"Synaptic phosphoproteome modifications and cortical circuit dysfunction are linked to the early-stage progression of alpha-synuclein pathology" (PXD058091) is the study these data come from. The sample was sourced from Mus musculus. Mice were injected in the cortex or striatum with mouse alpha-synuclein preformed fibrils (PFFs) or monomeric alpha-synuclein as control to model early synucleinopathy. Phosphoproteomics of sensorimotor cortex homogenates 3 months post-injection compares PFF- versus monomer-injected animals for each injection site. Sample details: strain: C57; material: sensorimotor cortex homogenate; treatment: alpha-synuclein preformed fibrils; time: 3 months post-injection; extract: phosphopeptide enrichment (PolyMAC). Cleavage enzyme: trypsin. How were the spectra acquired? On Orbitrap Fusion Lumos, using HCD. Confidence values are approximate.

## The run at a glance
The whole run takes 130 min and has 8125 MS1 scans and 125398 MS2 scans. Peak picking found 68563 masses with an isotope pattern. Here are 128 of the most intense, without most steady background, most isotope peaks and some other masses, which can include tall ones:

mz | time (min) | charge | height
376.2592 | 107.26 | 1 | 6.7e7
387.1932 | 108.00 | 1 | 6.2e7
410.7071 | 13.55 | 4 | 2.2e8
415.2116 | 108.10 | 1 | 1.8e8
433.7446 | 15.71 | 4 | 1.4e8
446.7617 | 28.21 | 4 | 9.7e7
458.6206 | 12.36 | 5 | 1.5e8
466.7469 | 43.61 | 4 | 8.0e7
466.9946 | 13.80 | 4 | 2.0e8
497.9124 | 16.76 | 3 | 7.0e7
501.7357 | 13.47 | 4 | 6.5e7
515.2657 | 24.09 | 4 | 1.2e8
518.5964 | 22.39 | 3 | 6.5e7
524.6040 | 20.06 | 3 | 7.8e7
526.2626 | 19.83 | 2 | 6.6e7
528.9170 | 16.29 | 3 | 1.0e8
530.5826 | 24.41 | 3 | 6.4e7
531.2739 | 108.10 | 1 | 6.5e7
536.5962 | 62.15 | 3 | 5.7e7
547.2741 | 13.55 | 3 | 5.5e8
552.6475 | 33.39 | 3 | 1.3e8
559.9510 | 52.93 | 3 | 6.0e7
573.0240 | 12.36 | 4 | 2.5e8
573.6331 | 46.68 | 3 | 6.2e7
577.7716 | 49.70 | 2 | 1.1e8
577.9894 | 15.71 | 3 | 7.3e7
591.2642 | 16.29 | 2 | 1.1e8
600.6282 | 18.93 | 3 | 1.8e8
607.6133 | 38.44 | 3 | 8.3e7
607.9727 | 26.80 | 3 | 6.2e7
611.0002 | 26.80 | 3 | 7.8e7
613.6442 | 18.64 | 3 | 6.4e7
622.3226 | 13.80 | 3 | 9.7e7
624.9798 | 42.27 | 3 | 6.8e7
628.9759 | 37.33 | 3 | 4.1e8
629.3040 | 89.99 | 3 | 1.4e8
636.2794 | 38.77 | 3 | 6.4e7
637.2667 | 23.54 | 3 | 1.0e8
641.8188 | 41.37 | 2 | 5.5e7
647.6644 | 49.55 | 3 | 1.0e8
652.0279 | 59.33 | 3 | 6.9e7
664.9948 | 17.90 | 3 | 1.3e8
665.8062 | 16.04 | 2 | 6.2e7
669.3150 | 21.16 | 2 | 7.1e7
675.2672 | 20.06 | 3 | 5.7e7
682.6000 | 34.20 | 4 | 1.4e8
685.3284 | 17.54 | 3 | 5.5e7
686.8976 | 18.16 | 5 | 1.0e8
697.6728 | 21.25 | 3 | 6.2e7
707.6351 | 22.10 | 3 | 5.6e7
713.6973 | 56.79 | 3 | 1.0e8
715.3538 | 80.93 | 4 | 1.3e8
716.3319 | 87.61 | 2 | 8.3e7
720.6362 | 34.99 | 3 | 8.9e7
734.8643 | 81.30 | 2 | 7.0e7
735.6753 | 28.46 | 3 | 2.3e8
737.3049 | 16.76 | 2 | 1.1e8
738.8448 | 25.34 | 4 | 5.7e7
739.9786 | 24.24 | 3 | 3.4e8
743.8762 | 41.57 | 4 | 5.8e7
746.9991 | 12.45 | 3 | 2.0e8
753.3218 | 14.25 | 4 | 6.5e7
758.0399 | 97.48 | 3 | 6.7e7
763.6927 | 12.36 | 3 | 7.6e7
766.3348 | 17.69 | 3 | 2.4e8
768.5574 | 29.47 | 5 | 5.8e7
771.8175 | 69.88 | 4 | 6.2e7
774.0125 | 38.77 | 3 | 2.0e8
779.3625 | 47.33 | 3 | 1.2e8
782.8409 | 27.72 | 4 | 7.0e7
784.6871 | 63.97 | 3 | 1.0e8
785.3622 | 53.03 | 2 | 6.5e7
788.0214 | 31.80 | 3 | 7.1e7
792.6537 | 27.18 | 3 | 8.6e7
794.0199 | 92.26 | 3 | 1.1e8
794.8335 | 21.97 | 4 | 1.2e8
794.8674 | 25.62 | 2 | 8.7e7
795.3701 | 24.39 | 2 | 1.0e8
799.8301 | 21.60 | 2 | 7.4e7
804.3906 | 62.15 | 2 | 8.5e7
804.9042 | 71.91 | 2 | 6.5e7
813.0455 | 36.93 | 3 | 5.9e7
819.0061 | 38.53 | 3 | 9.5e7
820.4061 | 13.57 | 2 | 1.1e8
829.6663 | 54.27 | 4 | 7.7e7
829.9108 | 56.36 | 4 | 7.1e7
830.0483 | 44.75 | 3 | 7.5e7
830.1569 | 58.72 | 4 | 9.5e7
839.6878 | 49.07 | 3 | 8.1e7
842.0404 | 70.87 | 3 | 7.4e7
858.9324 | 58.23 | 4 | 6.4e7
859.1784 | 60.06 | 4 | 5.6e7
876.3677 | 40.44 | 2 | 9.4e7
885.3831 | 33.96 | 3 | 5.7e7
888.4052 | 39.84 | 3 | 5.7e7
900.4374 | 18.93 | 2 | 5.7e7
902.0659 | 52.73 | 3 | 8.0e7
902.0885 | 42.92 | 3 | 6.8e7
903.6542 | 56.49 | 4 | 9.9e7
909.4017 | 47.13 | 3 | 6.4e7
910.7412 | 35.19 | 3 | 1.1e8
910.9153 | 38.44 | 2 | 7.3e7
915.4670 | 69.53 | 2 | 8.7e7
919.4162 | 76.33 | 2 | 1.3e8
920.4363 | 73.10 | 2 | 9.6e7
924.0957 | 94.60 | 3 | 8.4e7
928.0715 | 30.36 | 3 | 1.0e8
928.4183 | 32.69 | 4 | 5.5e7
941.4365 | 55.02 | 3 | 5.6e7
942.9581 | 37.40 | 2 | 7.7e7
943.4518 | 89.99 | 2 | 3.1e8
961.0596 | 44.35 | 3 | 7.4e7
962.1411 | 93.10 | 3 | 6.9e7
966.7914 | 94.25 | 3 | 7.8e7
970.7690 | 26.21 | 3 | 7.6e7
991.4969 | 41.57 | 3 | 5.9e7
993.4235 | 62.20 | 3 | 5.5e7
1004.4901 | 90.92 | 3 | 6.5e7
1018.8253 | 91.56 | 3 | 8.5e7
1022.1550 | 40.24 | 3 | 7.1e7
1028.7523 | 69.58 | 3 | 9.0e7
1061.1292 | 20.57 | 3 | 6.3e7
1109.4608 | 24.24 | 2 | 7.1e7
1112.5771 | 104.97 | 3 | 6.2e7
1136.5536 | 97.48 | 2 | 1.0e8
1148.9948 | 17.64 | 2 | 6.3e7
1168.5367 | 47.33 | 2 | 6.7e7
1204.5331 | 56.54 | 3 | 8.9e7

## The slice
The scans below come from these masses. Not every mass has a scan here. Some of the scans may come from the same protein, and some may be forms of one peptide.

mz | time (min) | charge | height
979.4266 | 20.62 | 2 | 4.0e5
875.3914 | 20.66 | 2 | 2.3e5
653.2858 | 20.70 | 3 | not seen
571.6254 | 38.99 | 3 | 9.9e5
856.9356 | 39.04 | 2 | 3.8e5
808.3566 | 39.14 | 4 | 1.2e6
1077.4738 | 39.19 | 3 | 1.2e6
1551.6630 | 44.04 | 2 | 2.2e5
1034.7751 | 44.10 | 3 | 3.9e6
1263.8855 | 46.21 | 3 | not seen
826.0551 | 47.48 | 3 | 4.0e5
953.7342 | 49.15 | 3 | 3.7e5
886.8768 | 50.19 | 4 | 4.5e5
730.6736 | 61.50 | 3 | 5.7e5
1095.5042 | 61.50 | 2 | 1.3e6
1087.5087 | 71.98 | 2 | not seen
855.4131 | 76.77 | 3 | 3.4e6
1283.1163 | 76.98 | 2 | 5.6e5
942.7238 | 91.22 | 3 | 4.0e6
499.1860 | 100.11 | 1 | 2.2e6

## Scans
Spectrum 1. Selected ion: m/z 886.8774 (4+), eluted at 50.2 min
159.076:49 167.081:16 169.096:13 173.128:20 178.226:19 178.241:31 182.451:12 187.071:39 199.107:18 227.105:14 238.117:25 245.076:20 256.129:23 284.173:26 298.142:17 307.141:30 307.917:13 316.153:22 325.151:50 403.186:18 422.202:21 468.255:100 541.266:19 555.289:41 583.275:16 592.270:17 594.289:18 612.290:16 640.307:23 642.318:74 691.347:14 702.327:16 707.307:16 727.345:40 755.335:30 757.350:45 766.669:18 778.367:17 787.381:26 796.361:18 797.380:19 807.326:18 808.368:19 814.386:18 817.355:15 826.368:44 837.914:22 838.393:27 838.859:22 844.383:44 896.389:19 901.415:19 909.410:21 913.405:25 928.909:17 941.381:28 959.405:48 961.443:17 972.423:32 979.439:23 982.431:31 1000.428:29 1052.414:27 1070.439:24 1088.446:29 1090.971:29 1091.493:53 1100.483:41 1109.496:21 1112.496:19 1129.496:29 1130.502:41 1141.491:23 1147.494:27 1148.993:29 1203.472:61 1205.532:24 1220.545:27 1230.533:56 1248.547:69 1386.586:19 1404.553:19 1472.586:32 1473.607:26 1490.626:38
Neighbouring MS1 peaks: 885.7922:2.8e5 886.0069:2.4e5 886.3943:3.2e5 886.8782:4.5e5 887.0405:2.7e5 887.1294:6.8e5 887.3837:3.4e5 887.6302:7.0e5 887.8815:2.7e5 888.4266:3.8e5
Proposed peptides:
1. GEGSSSLHASSFTPGTS(ph)PTSVSSLDEDSDSSPSHK (confidence 45%)
2. GEGSSSLHASSFTPGTSPT(ph)SVSSLDEDSDSSPSHK (confidence 35%)
3. GEGSSSLHASSFTPGTSPTS(ph)VSSLDEDSDSSPSHK (confidence 15%)
Positional isomers that this scan does not fully resolve.
Matched peaks for the leading candidate:
m/z 159.076: a2
m/z 187.071: b2
m/z 199.107: int TP
m/z 238.117: int TPG-H2O
m/z 245.076: int DE
m/z 256.129: int TPG
m/z 284.173: y2
m/z 468.255: y4
m/z 555.289: y5
m/z 642.318: y6
m/z 755.335: b8
m/z 757.350: y7
m/z 808.368: b9-H2O
m/z 826.368: b9
m/z 838.859: y16^2+
m/z 844.383: y8
m/z 913.405: b10
m/z 928.909: y18-H2O^2+
m/z 941.381: y9-H2O
m/z 959.405: y9
m/z 972.423: y19-H3PO4^2+
m/z 982.431: b11-H2O
m/z 1000.428: b11
m/z 1070.439: y10-H2O
m/z 1088.446: y10
m/z 1129.496: b12-H2O
m/z 1130.502: b12-H2O isotope
m/z 1147.494: b12
m/z 1148.993: y22^2+
m/z 1203.472: y11
m/z 1220.545: a13
m/z 1230.533: b13-H2O
m/z 1248.547: b13
m/z 1386.586: y13-NH3
m/z 1473.607: y14-NH3
m/z 1490.626: y14

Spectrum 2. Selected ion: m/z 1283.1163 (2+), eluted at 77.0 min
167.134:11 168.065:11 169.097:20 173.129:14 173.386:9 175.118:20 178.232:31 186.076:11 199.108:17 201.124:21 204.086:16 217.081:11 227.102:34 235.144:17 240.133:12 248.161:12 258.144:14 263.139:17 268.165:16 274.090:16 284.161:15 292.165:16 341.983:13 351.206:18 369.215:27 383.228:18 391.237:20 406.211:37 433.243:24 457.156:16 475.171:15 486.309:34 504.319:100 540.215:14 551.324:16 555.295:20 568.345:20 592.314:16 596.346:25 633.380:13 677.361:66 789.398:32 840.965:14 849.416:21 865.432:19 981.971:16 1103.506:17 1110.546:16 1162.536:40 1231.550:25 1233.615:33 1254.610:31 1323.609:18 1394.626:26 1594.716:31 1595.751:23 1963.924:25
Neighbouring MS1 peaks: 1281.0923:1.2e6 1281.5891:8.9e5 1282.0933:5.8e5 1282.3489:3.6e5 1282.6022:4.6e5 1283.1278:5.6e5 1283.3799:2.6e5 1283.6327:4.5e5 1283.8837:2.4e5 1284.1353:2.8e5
Proposed peptides:
1. VYKLPTAVSLYS(ph)PTDEQSVMQK with an M+1 precursor (confidence 85%)
Matched peaks:
m/z 235.144: a2
m/z 258.144: y2-NH3
m/z 263.139: b2
m/z 369.215: int PTAV
m/z 383.228: int LPTA
m/z 391.237: b3
m/z 406.211: y3
m/z 486.309: b4-H2O
m/z 504.319: b4
m/z 592.314: y5
m/z 849.416: y7
m/z 981.971: y18-H3PO4^2+
m/z 1162.536: y10
m/z 1231.550: y11-H3PO4
m/z 1394.626: y12-H3PO4

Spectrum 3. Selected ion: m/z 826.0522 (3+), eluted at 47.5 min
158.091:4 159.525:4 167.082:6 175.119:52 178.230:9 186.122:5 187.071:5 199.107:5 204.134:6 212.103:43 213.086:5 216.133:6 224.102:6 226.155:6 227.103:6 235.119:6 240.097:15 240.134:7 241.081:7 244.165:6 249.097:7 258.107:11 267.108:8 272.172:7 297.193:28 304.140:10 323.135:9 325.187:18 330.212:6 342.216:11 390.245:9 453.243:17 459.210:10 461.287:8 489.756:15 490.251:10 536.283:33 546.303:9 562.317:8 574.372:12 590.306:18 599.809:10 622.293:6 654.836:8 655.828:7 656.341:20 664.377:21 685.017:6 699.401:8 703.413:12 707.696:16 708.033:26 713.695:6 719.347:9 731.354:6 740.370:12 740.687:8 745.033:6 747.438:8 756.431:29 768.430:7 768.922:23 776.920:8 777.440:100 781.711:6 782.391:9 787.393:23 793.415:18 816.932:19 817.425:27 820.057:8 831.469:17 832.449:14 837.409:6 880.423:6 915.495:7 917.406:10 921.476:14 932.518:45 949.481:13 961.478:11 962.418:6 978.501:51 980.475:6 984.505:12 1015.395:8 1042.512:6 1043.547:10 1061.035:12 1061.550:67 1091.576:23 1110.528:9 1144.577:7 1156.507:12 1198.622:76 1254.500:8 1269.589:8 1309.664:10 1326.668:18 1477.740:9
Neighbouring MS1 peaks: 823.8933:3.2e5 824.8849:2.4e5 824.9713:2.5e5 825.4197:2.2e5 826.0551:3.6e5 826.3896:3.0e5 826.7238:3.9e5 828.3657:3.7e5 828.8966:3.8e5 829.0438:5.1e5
Proposed peptides:
1. EQPGS(ph)PHSVSGEILGQEKPTYR (confidence 98%)
Matched peaks:
m/z 158.091: y1-NH3
m/z 175.119: y1
m/z 240.097: b2-H2O
m/z 241.081: b2-NH3
m/z 258.107: b2
m/z 489.756: y8^2+
m/z 536.283: y4
m/z 546.303: y9^2+
m/z 664.377: y5
m/z 793.415: y6
m/z 820.057: precursor-H2O^3+
m/z 832.449: y15^2+
m/z 921.476: y7
m/z 949.481: y17^2+
m/z 961.478: y8-NH3
m/z 962.418: b18-NH3^2+
m/z 978.501: y8
m/z 1061.035: y20-H3PO4^2+
m/z 1091.576: y9
m/z 1254.500: b12-H2O
m/z 1477.740: y13

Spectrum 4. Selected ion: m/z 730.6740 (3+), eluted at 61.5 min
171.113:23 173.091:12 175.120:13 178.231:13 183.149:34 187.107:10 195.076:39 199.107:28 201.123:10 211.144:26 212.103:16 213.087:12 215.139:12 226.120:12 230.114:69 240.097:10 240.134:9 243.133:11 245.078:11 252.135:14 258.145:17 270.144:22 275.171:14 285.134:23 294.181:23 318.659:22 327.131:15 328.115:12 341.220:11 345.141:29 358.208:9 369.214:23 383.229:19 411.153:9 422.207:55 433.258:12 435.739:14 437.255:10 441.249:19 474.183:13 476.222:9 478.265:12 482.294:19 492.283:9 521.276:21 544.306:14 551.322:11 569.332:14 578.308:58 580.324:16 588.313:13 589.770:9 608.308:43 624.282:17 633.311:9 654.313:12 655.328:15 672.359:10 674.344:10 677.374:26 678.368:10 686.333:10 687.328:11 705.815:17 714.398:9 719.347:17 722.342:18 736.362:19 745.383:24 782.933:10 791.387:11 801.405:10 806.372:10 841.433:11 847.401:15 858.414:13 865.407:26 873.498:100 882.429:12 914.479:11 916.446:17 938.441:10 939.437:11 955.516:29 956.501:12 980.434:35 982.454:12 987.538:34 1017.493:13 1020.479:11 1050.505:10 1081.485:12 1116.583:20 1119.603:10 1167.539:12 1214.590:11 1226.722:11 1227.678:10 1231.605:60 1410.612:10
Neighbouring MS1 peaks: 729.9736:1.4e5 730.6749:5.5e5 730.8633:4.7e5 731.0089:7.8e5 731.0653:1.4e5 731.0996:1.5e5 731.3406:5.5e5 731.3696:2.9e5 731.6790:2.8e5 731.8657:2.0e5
Proposed peptides:
1. LPTAVSLYS(ph)PTDEQSVM(ox)QK (confidence 99%)
Matched peaks:
m/z 183.149: a2
m/z 211.144: b2
m/z 252.135: int PTA-H2O
m/z 258.145: y2-NH3
m/z 270.144: int PTA
m/z 275.171: y2
m/z 294.181: b3-H2O
m/z 327.131: int EQS-H2O
m/z 345.141: int EQS
m/z 358.208: y3-CH4SO
m/z 369.214: int PTAV
m/z 383.229: b4
m/z 422.207: y3
m/z 474.183: int TDEQ
m/z 482.294: b5
m/z 521.276: y4
m/z 544.306: y5-CH4SO
m/z 551.322: b6-H2O
m/z 569.332: b6
m/z 589.770: y10^2+
m/z 608.308: y5
m/z 624.282: y11-H3PO4^2+
m/z 705.815: y12-H3PO4^2+
m/z 736.362: y6
m/z 801.405: y7-CH4SO
m/z 847.401: y7-H2O
m/z 865.407: y7
m/z 980.434: y8
m/z 1081.485: y9
m/z 1410.612: y12-H3PO4

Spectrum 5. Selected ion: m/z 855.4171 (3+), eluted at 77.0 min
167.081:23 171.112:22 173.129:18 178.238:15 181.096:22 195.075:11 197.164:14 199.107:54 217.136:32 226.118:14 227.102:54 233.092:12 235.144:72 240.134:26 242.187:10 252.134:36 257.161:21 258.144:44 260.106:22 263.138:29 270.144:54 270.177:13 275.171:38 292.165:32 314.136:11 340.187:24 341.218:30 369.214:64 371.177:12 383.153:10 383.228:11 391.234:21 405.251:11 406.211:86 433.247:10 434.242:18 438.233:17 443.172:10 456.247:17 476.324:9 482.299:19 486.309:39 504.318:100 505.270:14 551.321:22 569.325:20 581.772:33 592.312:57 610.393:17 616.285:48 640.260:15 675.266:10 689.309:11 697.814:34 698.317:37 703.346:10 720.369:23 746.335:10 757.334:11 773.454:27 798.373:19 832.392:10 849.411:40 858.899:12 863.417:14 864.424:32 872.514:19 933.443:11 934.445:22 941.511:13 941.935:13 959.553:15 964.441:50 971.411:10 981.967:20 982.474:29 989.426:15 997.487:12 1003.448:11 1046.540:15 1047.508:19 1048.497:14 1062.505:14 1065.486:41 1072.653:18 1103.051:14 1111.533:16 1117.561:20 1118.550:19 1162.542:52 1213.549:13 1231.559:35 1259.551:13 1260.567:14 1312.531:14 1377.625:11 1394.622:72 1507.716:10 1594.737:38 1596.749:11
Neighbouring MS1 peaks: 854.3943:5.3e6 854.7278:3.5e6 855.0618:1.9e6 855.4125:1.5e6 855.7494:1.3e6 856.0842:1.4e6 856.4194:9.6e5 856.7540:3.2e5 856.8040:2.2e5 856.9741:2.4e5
Proposed peptides:
1. VYKLPTAVSLYS(ph)PTDEQSVMQK (confidence 99%)
Matched peaks:
m/z 171.112: int AV
m/z 181.096: int PT-H2O
m/z 199.107: int PT
m/z 235.144: a2
m/z 242.187: int KL
m/z 252.134: int PTA-H2O
m/z 257.161: y2-H2O
m/z 258.144: y2-NH3
m/z 260.106: int MQ
m/z 263.138: b2
m/z 270.144: int PTA
m/z 275.171: y2
m/z 292.165: int YK
m/z 314.136: int PTD
m/z 369.214: int PTAV
m/z 383.228: int LPTA
m/z 391.234: b3
m/z 405.251: int YKL
m/z 406.211: y3
m/z 456.247: int PTAVS
m/z 476.324: a4
m/z 486.309: b4-H2O
m/z 504.318: b4
m/z 569.325: int PTAVSL
m/z 581.772: y10^2+
m/z 592.312: y5
m/z 616.285: y11-H3PO4^2+
m/z 697.814: y12-H3PO4^2+
m/z 698.317: y12-H3PO4^2+ isotope
m/z 703.346: y6-NH3
m/z 720.369: y6
m/z 773.454: b7
m/z 832.392: y7-NH3
m/z 849.411: y7
m/z 872.514: b8
m/z 933.443: y17-H3PO4^2+
m/z 959.553: b9
m/z 964.441: y8
m/z 981.967: y18-H3PO4^2+
m/z 982.474: y18-H3PO4^2+ isotope
m/z 1065.486: y9
m/z 1162.542: y10
m/z 1231.559: y11-H3PO4
m/z 1394.622: y12-H3PO4
m/z 1507.716: y13-H3PO4
m/z 1594.737: y14-H3PO4

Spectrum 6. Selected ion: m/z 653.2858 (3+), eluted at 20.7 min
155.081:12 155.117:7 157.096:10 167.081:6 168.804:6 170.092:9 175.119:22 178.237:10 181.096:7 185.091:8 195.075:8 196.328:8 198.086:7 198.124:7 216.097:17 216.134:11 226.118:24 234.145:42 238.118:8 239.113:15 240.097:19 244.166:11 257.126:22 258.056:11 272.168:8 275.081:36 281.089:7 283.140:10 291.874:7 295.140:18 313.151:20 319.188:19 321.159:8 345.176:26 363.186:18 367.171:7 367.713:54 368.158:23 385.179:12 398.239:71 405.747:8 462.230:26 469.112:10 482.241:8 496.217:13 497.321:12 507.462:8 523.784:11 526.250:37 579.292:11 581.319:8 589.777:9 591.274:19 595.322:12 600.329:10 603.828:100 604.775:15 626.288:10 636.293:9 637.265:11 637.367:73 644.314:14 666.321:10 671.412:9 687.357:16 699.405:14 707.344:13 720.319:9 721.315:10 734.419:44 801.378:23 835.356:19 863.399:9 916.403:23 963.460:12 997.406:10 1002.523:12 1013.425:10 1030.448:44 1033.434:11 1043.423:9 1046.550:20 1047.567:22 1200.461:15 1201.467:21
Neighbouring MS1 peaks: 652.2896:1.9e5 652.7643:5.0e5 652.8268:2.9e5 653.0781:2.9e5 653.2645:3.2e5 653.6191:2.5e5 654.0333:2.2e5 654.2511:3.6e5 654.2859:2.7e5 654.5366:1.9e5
Proposed peptides:
1. KIVDSGVQT(ph)DDEETADR (confidence 90%)
Matched peaks:
m/z 175.119: y1
m/z 181.096: y3^2+
m/z 462.230: y4
m/z 591.274: y5
m/z 600.329: b6
m/z 671.412: a7
m/z 699.405: b7
m/z 720.319: y6
m/z 835.356: y7

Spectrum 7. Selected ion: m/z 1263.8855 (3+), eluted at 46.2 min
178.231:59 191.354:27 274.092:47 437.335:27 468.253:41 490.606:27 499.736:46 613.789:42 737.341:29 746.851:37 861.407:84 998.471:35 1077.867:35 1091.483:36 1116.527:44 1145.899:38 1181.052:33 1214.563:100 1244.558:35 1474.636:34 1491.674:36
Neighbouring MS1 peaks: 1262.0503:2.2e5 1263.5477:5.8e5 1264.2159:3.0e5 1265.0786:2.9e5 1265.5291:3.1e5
Proposed peptides:
1. SRGEGSSSLHASSFTPGTSPTSVSSLDEDSDSS(ph)PSHK with an M+2 precursor (confidence 35%)
Matched peaks:
m/z 468.253: y4
m/z 499.736: b10^2+
m/z 737.341: b15-H2O^2+
m/z 861.407: b9
m/z 998.471: b10
m/z 1244.558: b26-NH3^2+
m/z 1474.636: b15-NH3
m/z 1491.674: b15

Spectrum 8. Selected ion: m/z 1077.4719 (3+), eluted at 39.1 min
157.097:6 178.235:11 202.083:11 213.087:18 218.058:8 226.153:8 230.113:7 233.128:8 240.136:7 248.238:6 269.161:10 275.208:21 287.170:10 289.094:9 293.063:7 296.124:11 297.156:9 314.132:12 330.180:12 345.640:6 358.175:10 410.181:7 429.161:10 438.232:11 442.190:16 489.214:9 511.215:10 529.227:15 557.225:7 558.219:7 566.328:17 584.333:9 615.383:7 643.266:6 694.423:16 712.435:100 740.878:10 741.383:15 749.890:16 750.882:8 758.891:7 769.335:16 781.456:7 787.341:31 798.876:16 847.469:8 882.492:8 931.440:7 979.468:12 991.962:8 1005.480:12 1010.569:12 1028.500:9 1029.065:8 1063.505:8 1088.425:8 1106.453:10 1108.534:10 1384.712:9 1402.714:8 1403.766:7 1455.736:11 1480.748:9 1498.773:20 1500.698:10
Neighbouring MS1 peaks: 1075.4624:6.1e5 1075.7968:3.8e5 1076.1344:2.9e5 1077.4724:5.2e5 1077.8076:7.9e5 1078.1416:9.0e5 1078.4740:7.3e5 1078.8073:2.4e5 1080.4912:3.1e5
Proposed peptides:
1. GGSLGC(cam)QTETDPDTQSPPYMGATS(ph)PPKDKK (confidence 90%)
Matched peaks:
m/z 202.083: b3
m/z 230.113: int GAT
m/z 275.208: y2
m/z 297.156: b4-H2O
m/z 358.175: int PPY
m/z 429.161: int TDPD
m/z 438.232: int PPKD
m/z 442.190: int PDTQ
m/z 489.214: int PPYM
m/z 529.227: int PDTQS
m/z 566.328: int PPKDK
m/z 615.383: y5
m/z 694.423: y6-H2O
m/z 712.435: y6
m/z 749.890: y14-H3PO4^2+
m/z 781.456: y7-H3PO4
m/z 798.876: y14^2+
m/z 882.492: y8-H3PO4
m/z 1010.569: y10-H3PO4
m/z 1088.425: b11-H2O
m/z 1106.453: b11
m/z 1108.534: y10
m/z 1498.773: y14-H3PO4

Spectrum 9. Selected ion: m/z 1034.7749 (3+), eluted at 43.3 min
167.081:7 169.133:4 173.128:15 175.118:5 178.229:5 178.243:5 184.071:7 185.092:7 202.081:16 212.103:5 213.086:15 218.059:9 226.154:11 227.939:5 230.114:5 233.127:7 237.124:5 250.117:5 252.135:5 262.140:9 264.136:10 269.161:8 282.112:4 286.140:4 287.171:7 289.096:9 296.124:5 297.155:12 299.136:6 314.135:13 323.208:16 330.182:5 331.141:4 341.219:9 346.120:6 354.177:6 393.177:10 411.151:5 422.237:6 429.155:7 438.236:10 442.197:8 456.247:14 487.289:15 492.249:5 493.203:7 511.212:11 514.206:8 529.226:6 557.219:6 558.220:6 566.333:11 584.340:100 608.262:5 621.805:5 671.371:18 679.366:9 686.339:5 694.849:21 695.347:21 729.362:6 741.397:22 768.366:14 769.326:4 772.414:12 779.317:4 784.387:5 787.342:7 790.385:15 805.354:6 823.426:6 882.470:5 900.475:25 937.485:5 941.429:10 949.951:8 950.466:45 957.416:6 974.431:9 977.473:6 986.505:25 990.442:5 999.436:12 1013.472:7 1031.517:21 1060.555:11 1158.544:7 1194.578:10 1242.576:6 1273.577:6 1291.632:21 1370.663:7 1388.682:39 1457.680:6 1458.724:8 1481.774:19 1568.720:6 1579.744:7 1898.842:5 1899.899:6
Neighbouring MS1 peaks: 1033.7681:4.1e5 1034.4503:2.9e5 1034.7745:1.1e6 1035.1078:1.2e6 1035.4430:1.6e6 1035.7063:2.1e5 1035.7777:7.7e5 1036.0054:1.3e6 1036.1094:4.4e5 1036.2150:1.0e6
Against scan 8, the neutral mass is about 128.09 Da lighter. The peaks in common include scan 8's b3. Moved by the same mass: that scan's y5 to 487.289 (y4 here), y6 to 584.340 (y5 here).
Proposed peptides:
1. GGSLGC(cam)QTETDPDTQS(ph)PPYMGATSPPKDK (confidence 95%)
Matched peaks:
m/z 184.071: b3-H2O
m/z 202.081: b3
m/z 212.103: int GAT-H2O
m/z 230.114: int GAT
m/z 262.140: y2
m/z 286.140: int TSP
m/z 296.124: int TDP-H2O
m/z 297.155: b4-H2O
m/z 314.135: int TDP
m/z 323.208: int PPK
m/z 331.141: int LGC(cam)
m/z 346.120: int GC(cam)Q
m/z 354.177: b5-H2O
m/z 422.237: y8^2+
m/z 438.236: int PPKD
m/z 487.289: y4
m/z 514.206: b6-H2O
m/z 566.333: y5-H2O
m/z 584.340: y5
m/z 671.371: y6
m/z 686.339: y13-NH3^2+
m/z 694.849: y13^2+
m/z 695.347: y13^2+ isotope
m/z 729.362: y14-H3PO4^2+
m/z 772.414: y7
m/z 882.470: y9-H2O
m/z 900.475: y9
m/z 949.951: y18-H3PO4^2+
m/z 1031.517: y10
m/z 1194.578: y11
m/z 1291.632: y12
m/z 1370.663: y13-H2O
m/z 1388.682: y13

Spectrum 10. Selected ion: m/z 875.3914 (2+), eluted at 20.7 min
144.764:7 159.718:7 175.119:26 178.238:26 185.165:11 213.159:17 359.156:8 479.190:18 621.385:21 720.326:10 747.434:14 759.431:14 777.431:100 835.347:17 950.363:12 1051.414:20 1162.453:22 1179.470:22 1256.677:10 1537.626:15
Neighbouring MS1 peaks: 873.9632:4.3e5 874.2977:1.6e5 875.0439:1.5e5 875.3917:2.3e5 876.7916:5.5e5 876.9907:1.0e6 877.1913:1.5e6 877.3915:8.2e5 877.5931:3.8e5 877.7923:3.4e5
Against scan 6, this peptide measures about 208.07 Da lighter. Shared peaks include that scan's y1, y6 and y7.
Proposed peptides:
1. IVDSGVQTDDEETADR (confidence 90%)
Matched peaks:
m/z 175.119: y1
m/z 185.165: a2
m/z 213.159: b2
m/z 359.156: int VDSG
m/z 720.326: y6
m/z 835.347: y7
m/z 950.363: y8
m/z 1051.414: y9
m/z 1162.453: y10-NH3
m/z 1179.470: y10
m/z 1537.626: y14

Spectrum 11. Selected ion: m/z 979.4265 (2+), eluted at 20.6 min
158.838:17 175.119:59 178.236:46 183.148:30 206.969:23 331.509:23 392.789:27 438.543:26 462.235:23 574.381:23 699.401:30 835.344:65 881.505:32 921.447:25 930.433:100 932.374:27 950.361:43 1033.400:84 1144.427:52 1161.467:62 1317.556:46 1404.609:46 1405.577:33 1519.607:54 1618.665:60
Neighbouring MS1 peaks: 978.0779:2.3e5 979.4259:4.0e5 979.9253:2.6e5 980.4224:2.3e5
Same neutral mass as scan 6, at another charge and at about the same time. Shared peaks include that scan's b7, y1, y4 and y7.
Proposed peptides:
1. KIVDSGVQT(ph)DDEETADR (confidence 99%)
Matched peaks:
m/z 175.119: y1
m/z 462.235: y4
m/z 699.401: b7
m/z 835.344: y7
m/z 930.433: precursor-H3PO4^2+
m/z 932.374: y8-H2O
m/z 950.361: y8
m/z 1033.400: y9-H3PO4
m/z 1161.467: y10-H3PO4
m/z 1317.556: y12-H3PO4
m/z 1404.609: y13-H3PO4
m/z 1519.607: y14-H3PO4
m/z 1618.665: y15-H3PO4

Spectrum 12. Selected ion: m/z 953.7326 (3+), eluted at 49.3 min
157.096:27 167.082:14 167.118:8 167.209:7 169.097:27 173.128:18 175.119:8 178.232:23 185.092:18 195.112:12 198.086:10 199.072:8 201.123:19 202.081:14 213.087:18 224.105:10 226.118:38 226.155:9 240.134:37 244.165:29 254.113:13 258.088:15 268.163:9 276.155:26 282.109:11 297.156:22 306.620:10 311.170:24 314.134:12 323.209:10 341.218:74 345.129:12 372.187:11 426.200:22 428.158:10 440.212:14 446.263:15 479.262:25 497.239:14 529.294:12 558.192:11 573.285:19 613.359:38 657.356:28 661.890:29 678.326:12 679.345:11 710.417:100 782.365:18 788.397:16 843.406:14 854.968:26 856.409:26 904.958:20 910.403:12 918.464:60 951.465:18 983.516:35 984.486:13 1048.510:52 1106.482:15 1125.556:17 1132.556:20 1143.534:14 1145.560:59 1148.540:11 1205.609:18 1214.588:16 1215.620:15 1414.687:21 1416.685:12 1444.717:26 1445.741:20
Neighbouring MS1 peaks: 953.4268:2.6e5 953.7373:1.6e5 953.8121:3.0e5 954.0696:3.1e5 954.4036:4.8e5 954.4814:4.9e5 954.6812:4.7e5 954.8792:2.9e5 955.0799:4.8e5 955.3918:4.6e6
Compared with scan 9, the neutral mass is about 243.13 Da lighter. Recurring here: that scan's b3. Moved by the same mass: scan 9's y4 to 244.165 (y2 here), y5 to 341.218 (y3 here), y7 to 529.294 (y5 here), y9 to 657.356 (y7 here), y10 to 788.397 (y8 here).
Proposed peptides:
1. GGSLGC(cam)QTETDPDTQS(ph)PPYMGATSPPK (confidence 75%)
2. GGSLGC(cam)QTETDPDT(ph)QSPPYMGATSPPK (confidence 5%)
Positional isomers that this scan does not fully resolve.
Matched peaks for the leading candidate:
m/z 202.081: b3
m/z 226.155: y2-H2O
m/z 244.165: y2
m/z 297.156: b4-H2O
m/z 314.134: int TDP
m/z 323.209: y3-H2O
m/z 341.218: y3
m/z 372.187: b5
m/z 529.294: y5
m/z 573.285: y11^2+
m/z 657.356: y7
m/z 788.397: y8
m/z 951.465: y9
m/z 1048.510: y10
m/z 1145.560: y11
m/z 1214.588: y12-H3PO4
Likely also present: APAPAAPAAAEPQAEAPAAAASSEQSVAVKE [z=3] - b2 169.097, b3 240.134, y2 276.155, y4 446.263, b6 479.262, b11 918.464, b16 1414.687, y15 1444.717

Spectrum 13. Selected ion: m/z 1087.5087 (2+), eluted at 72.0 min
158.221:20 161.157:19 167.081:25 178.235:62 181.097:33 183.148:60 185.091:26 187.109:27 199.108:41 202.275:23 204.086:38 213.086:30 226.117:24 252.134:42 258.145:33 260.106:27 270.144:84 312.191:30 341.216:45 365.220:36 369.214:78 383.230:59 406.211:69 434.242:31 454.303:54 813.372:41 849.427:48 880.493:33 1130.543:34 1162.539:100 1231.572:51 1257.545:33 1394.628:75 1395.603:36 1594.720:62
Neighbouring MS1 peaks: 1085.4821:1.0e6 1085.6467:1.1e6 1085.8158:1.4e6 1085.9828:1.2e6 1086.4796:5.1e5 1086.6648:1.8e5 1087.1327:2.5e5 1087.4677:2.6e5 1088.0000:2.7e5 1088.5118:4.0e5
Against scan 5, the neutral mass is about 390.23 Da lighter. Recurring here: that scan's y3 and y10. Moved by the same mass: scan 5's b7 to 383.230 (b4 here).
Proposed peptides:
1. LPTAVSLYS(ph)PTDEQSVMQK (confidence 90%)
Matched peaks:
m/z 181.097: int PT-H2O
m/z 183.148: a2
m/z 187.109: int VS
m/z 199.108: int PT
m/z 252.134: int PTA-H2O
m/z 258.145: y2-NH3
m/z 260.106: int MQ
m/z 270.144: int PTA
m/z 312.191: b3
m/z 365.220: b4-H2O
m/z 369.214: int PTAV
m/z 383.230: b4
m/z 406.211: y3
m/z 1162.539: y10
m/z 1231.572: y11-H3PO4
m/z 1394.628: y12-H3PO4

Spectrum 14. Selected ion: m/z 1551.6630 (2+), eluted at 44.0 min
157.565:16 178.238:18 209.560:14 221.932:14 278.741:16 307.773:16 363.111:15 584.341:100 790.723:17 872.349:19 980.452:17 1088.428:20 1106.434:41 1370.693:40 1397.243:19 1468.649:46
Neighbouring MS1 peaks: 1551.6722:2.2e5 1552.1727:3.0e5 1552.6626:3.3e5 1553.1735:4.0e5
Compared with scan 8, this peptide measures about 128.08 Da lighter. Recurring here: that scan's b11. Shifted by that mass: that scan's y6 to 584.341 (y5 here), y10 to 980.452 (y9 here).
Proposed peptides:
1. GGSLGC(cam)QTETDPDTQSPPYMGATS(ph)PPKDK (confidence 55%)
Matched peaks:
m/z 584.341: y5
m/z 872.349: b9-H2O
m/z 980.452: y9
m/z 1088.428: b11-H2O
m/z 1106.434: b11
m/z 1370.693: y13-H3PO4
m/z 1468.649: y13

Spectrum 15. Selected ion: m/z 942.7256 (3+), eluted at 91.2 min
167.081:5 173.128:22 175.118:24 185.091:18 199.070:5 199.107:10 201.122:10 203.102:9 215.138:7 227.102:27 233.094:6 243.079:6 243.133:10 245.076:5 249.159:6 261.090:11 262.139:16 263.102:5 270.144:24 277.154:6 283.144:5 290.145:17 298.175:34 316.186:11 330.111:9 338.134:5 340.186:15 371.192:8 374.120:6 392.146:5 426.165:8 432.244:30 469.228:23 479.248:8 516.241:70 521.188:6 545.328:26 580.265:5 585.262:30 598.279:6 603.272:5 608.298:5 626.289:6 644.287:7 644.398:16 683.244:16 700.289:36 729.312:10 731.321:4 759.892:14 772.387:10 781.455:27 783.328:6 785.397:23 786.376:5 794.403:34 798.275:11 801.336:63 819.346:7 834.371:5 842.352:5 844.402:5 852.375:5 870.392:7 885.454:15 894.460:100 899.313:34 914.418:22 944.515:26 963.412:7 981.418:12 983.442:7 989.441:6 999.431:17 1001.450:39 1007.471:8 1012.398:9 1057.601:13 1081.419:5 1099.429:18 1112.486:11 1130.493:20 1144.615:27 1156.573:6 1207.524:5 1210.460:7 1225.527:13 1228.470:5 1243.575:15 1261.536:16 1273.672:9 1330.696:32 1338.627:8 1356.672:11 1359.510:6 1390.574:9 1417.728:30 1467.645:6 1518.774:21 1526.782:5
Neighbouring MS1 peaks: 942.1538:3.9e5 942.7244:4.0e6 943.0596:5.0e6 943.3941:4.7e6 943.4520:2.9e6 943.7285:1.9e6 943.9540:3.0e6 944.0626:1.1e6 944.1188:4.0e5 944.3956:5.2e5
Proposed peptides:
1. TTLYFDEEPELEMESLTDS(ph)PEDR (confidence 99%)
Matched peaks:
m/z 173.128: int SL-CO
m/z 175.118: y1
m/z 185.091: b2-H2O
m/z 199.107: int EP-CO
m/z 201.122: int SL
m/z 203.102: b2
m/z 215.138: int TL
m/z 227.102: int EP
m/z 233.094: int EM-CO
m/z 243.079: int EM-H2O
m/z 243.133: int EL
m/z 245.076: int DE
m/z 249.159: int LY-CO
m/z 261.090: int EM
m/z 263.102: int FD
m/z 277.154: int LY
m/z 290.145: y2
m/z 298.175: b3-H2O
m/z 316.186: b3
m/z 340.186: int PEL
m/z 374.120: int DEE
m/z 392.146: int FDE
m/z 426.165: int YFD
m/z 469.228: int EPEL
m/z 479.248: b4
m/z 516.241: y4
m/z 521.188: int FDEE
m/z 585.262: y5-H3PO4
m/z 608.298: b5-H2O
m/z 683.244: y5
m/z 700.289: y6-H3PO4
m/z 729.312: int PELEME
m/z 798.275: y6
m/z 852.375: b7-H2O
m/z 870.392: b7
m/z 899.313: y7
m/z 914.418: y8-H3PO4
m/z 981.418: b8-H2O
m/z 999.431: b8
m/z 1001.450: y9-H3PO4
m/z 1012.398: y8
m/z 1081.419: y9-H2O
m/z 1099.429: y9
m/z 1130.493: y10-H3PO4
m/z 1207.524: b10-H2O
m/z 1210.460: y10-H2O
m/z 1225.527: b10
m/z 1228.470: y10
m/z 1261.536: y11-H3PO4
m/z 1359.510: y11
m/z 1390.574: y12-H3PO4
m/z 1467.645: b12

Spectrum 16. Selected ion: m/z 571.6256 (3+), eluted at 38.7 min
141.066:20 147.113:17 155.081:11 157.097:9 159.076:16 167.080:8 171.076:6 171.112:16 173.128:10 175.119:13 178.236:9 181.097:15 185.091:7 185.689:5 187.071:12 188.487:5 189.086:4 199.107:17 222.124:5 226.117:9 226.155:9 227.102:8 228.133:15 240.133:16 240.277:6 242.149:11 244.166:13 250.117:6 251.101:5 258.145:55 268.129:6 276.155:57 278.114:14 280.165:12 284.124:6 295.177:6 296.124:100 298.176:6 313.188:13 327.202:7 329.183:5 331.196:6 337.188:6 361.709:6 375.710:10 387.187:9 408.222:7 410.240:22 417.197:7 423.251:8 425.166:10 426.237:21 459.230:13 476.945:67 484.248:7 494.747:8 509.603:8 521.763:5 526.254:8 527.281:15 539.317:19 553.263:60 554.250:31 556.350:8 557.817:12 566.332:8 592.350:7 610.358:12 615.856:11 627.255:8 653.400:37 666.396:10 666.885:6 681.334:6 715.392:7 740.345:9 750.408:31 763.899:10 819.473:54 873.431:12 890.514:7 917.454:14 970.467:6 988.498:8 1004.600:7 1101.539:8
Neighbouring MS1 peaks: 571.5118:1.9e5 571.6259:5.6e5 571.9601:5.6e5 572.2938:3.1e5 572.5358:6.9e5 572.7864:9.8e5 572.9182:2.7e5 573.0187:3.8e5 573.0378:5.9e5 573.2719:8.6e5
Proposed peptides:
1. ADPTVQLAPS(ph)PPKSPK (confidence 99%)
Matched peaks:
m/z 147.113: y1
m/z 157.097: y3-H2O^2+
m/z 159.076: a2
m/z 187.071: b2
m/z 226.155: y2-H2O
m/z 244.166: y2
m/z 280.165: int PTV-H2O
m/z 284.124: b3
m/z 298.176: int PTV
m/z 313.188: y3-H2O
m/z 327.202: y6^2+
m/z 329.183: int TVQ
m/z 331.196: y3
m/z 361.709: y7-H3PO4^2+
m/z 410.240: y8-H3PO4^2+
m/z 426.237: int PTVQ
m/z 459.230: y8^2+
m/z 484.248: b5
m/z 494.747: y9^2+
m/z 509.603: y14^3+
m/z 539.317: y5-NH3
m/z 556.350: y5
m/z 566.332: y11-H3PO4^2+
m/z 610.358: int PTVQLA
m/z 615.856: y12-H3PO4^2+
m/z 653.400: y6
m/z 666.396: y13-H3PO4^2+
m/z 763.899: y14^2+
m/z 819.473: y8-H3PO4
m/z 890.514: y9-H3PO4
m/z 917.454: y8
m/z 970.467: y9-H2O
m/z 988.498: y9

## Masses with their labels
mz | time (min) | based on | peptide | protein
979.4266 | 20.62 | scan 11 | KIVDSGVQT(ph)DDEETADR | Pclo
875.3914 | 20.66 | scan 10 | IVDSGVQTDDEETADR | Pclo
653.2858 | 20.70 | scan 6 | KIVDSGVQT(ph)DDEETADR | Pclo
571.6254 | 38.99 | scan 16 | ADPTVQLAPS(ph)PPKSPK | Pclo
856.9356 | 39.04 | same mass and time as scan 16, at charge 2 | ADPTVQLAPS(ph)PPKSPK | Pclo
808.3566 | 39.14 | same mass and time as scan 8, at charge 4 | GGSLGC(cam)QTETDPDTQSPPYMGATS(ph)PPKDKK | Pclo
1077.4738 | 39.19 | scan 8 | GGSLGC(cam)QTETDPDTQSPPYMGATS(ph)PPKDKK | Pclo
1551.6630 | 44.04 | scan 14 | GGSLGC(cam)QTETDPDTQSPPYMGATS(ph)PPKDK (uncertain) | Pclo, if the peptide is right
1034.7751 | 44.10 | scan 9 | GGSLGC(cam)QTETDPDTQS(ph)PPYMGATSPPKDK | Pclo
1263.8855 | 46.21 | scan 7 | SRGEGSSSLHASSFTPGTSPTSVSSLDEDSDSS(ph)PSHK with an M+2 precursor (only a guess) | Pclo, if the peptide is right
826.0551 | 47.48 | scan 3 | EQPGS(ph)PHSVSGEILGQEKPTYR | Pclo
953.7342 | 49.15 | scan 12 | GGSLGC(cam)QTETDPDTQS(ph)PPYMGATSPPK (uncertain) | Pclo, if the peptide is right
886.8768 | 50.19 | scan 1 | GEGSSSLHASSFTPGTS(ph)PTSVSSLDEDSDSSPSHK (site uncertain) | Pclo
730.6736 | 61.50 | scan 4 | LPTAVSLYS(ph)PTDEQSVM(ox)QK | Pclo
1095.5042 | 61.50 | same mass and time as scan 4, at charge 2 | LPTAVSLYS(ph)PTDEQSVM(ox)QK | Pclo
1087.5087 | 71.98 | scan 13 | LPTAVSLYS(ph)PTDEQSVMQK | Pclo
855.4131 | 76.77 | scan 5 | VYKLPTAVSLYS(ph)PTDEQSVMQK | Pclo
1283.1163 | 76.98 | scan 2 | VYKLPTAVSLYS(ph)PTDEQSVMQK with an M+1 precursor | Pclo
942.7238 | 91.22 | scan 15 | TTLYFDEEPELEMESLTDS(ph)PEDR | Pclo
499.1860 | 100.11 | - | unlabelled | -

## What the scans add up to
- Scans 1, 2, 3, 4, 5, 6, 8, 9, 10, 11, 13, 15 and 16: 10 peptides of Protein piccolo (Pclo, Q9QYX7). These scans cover residues 1624-1646, 1649-1683, 1818-1839, 2284-2305, 3368-3384, 3491-3520 and 3536-3551 of its 5068 residues. Scans 7, 12 and 14 may belong here too.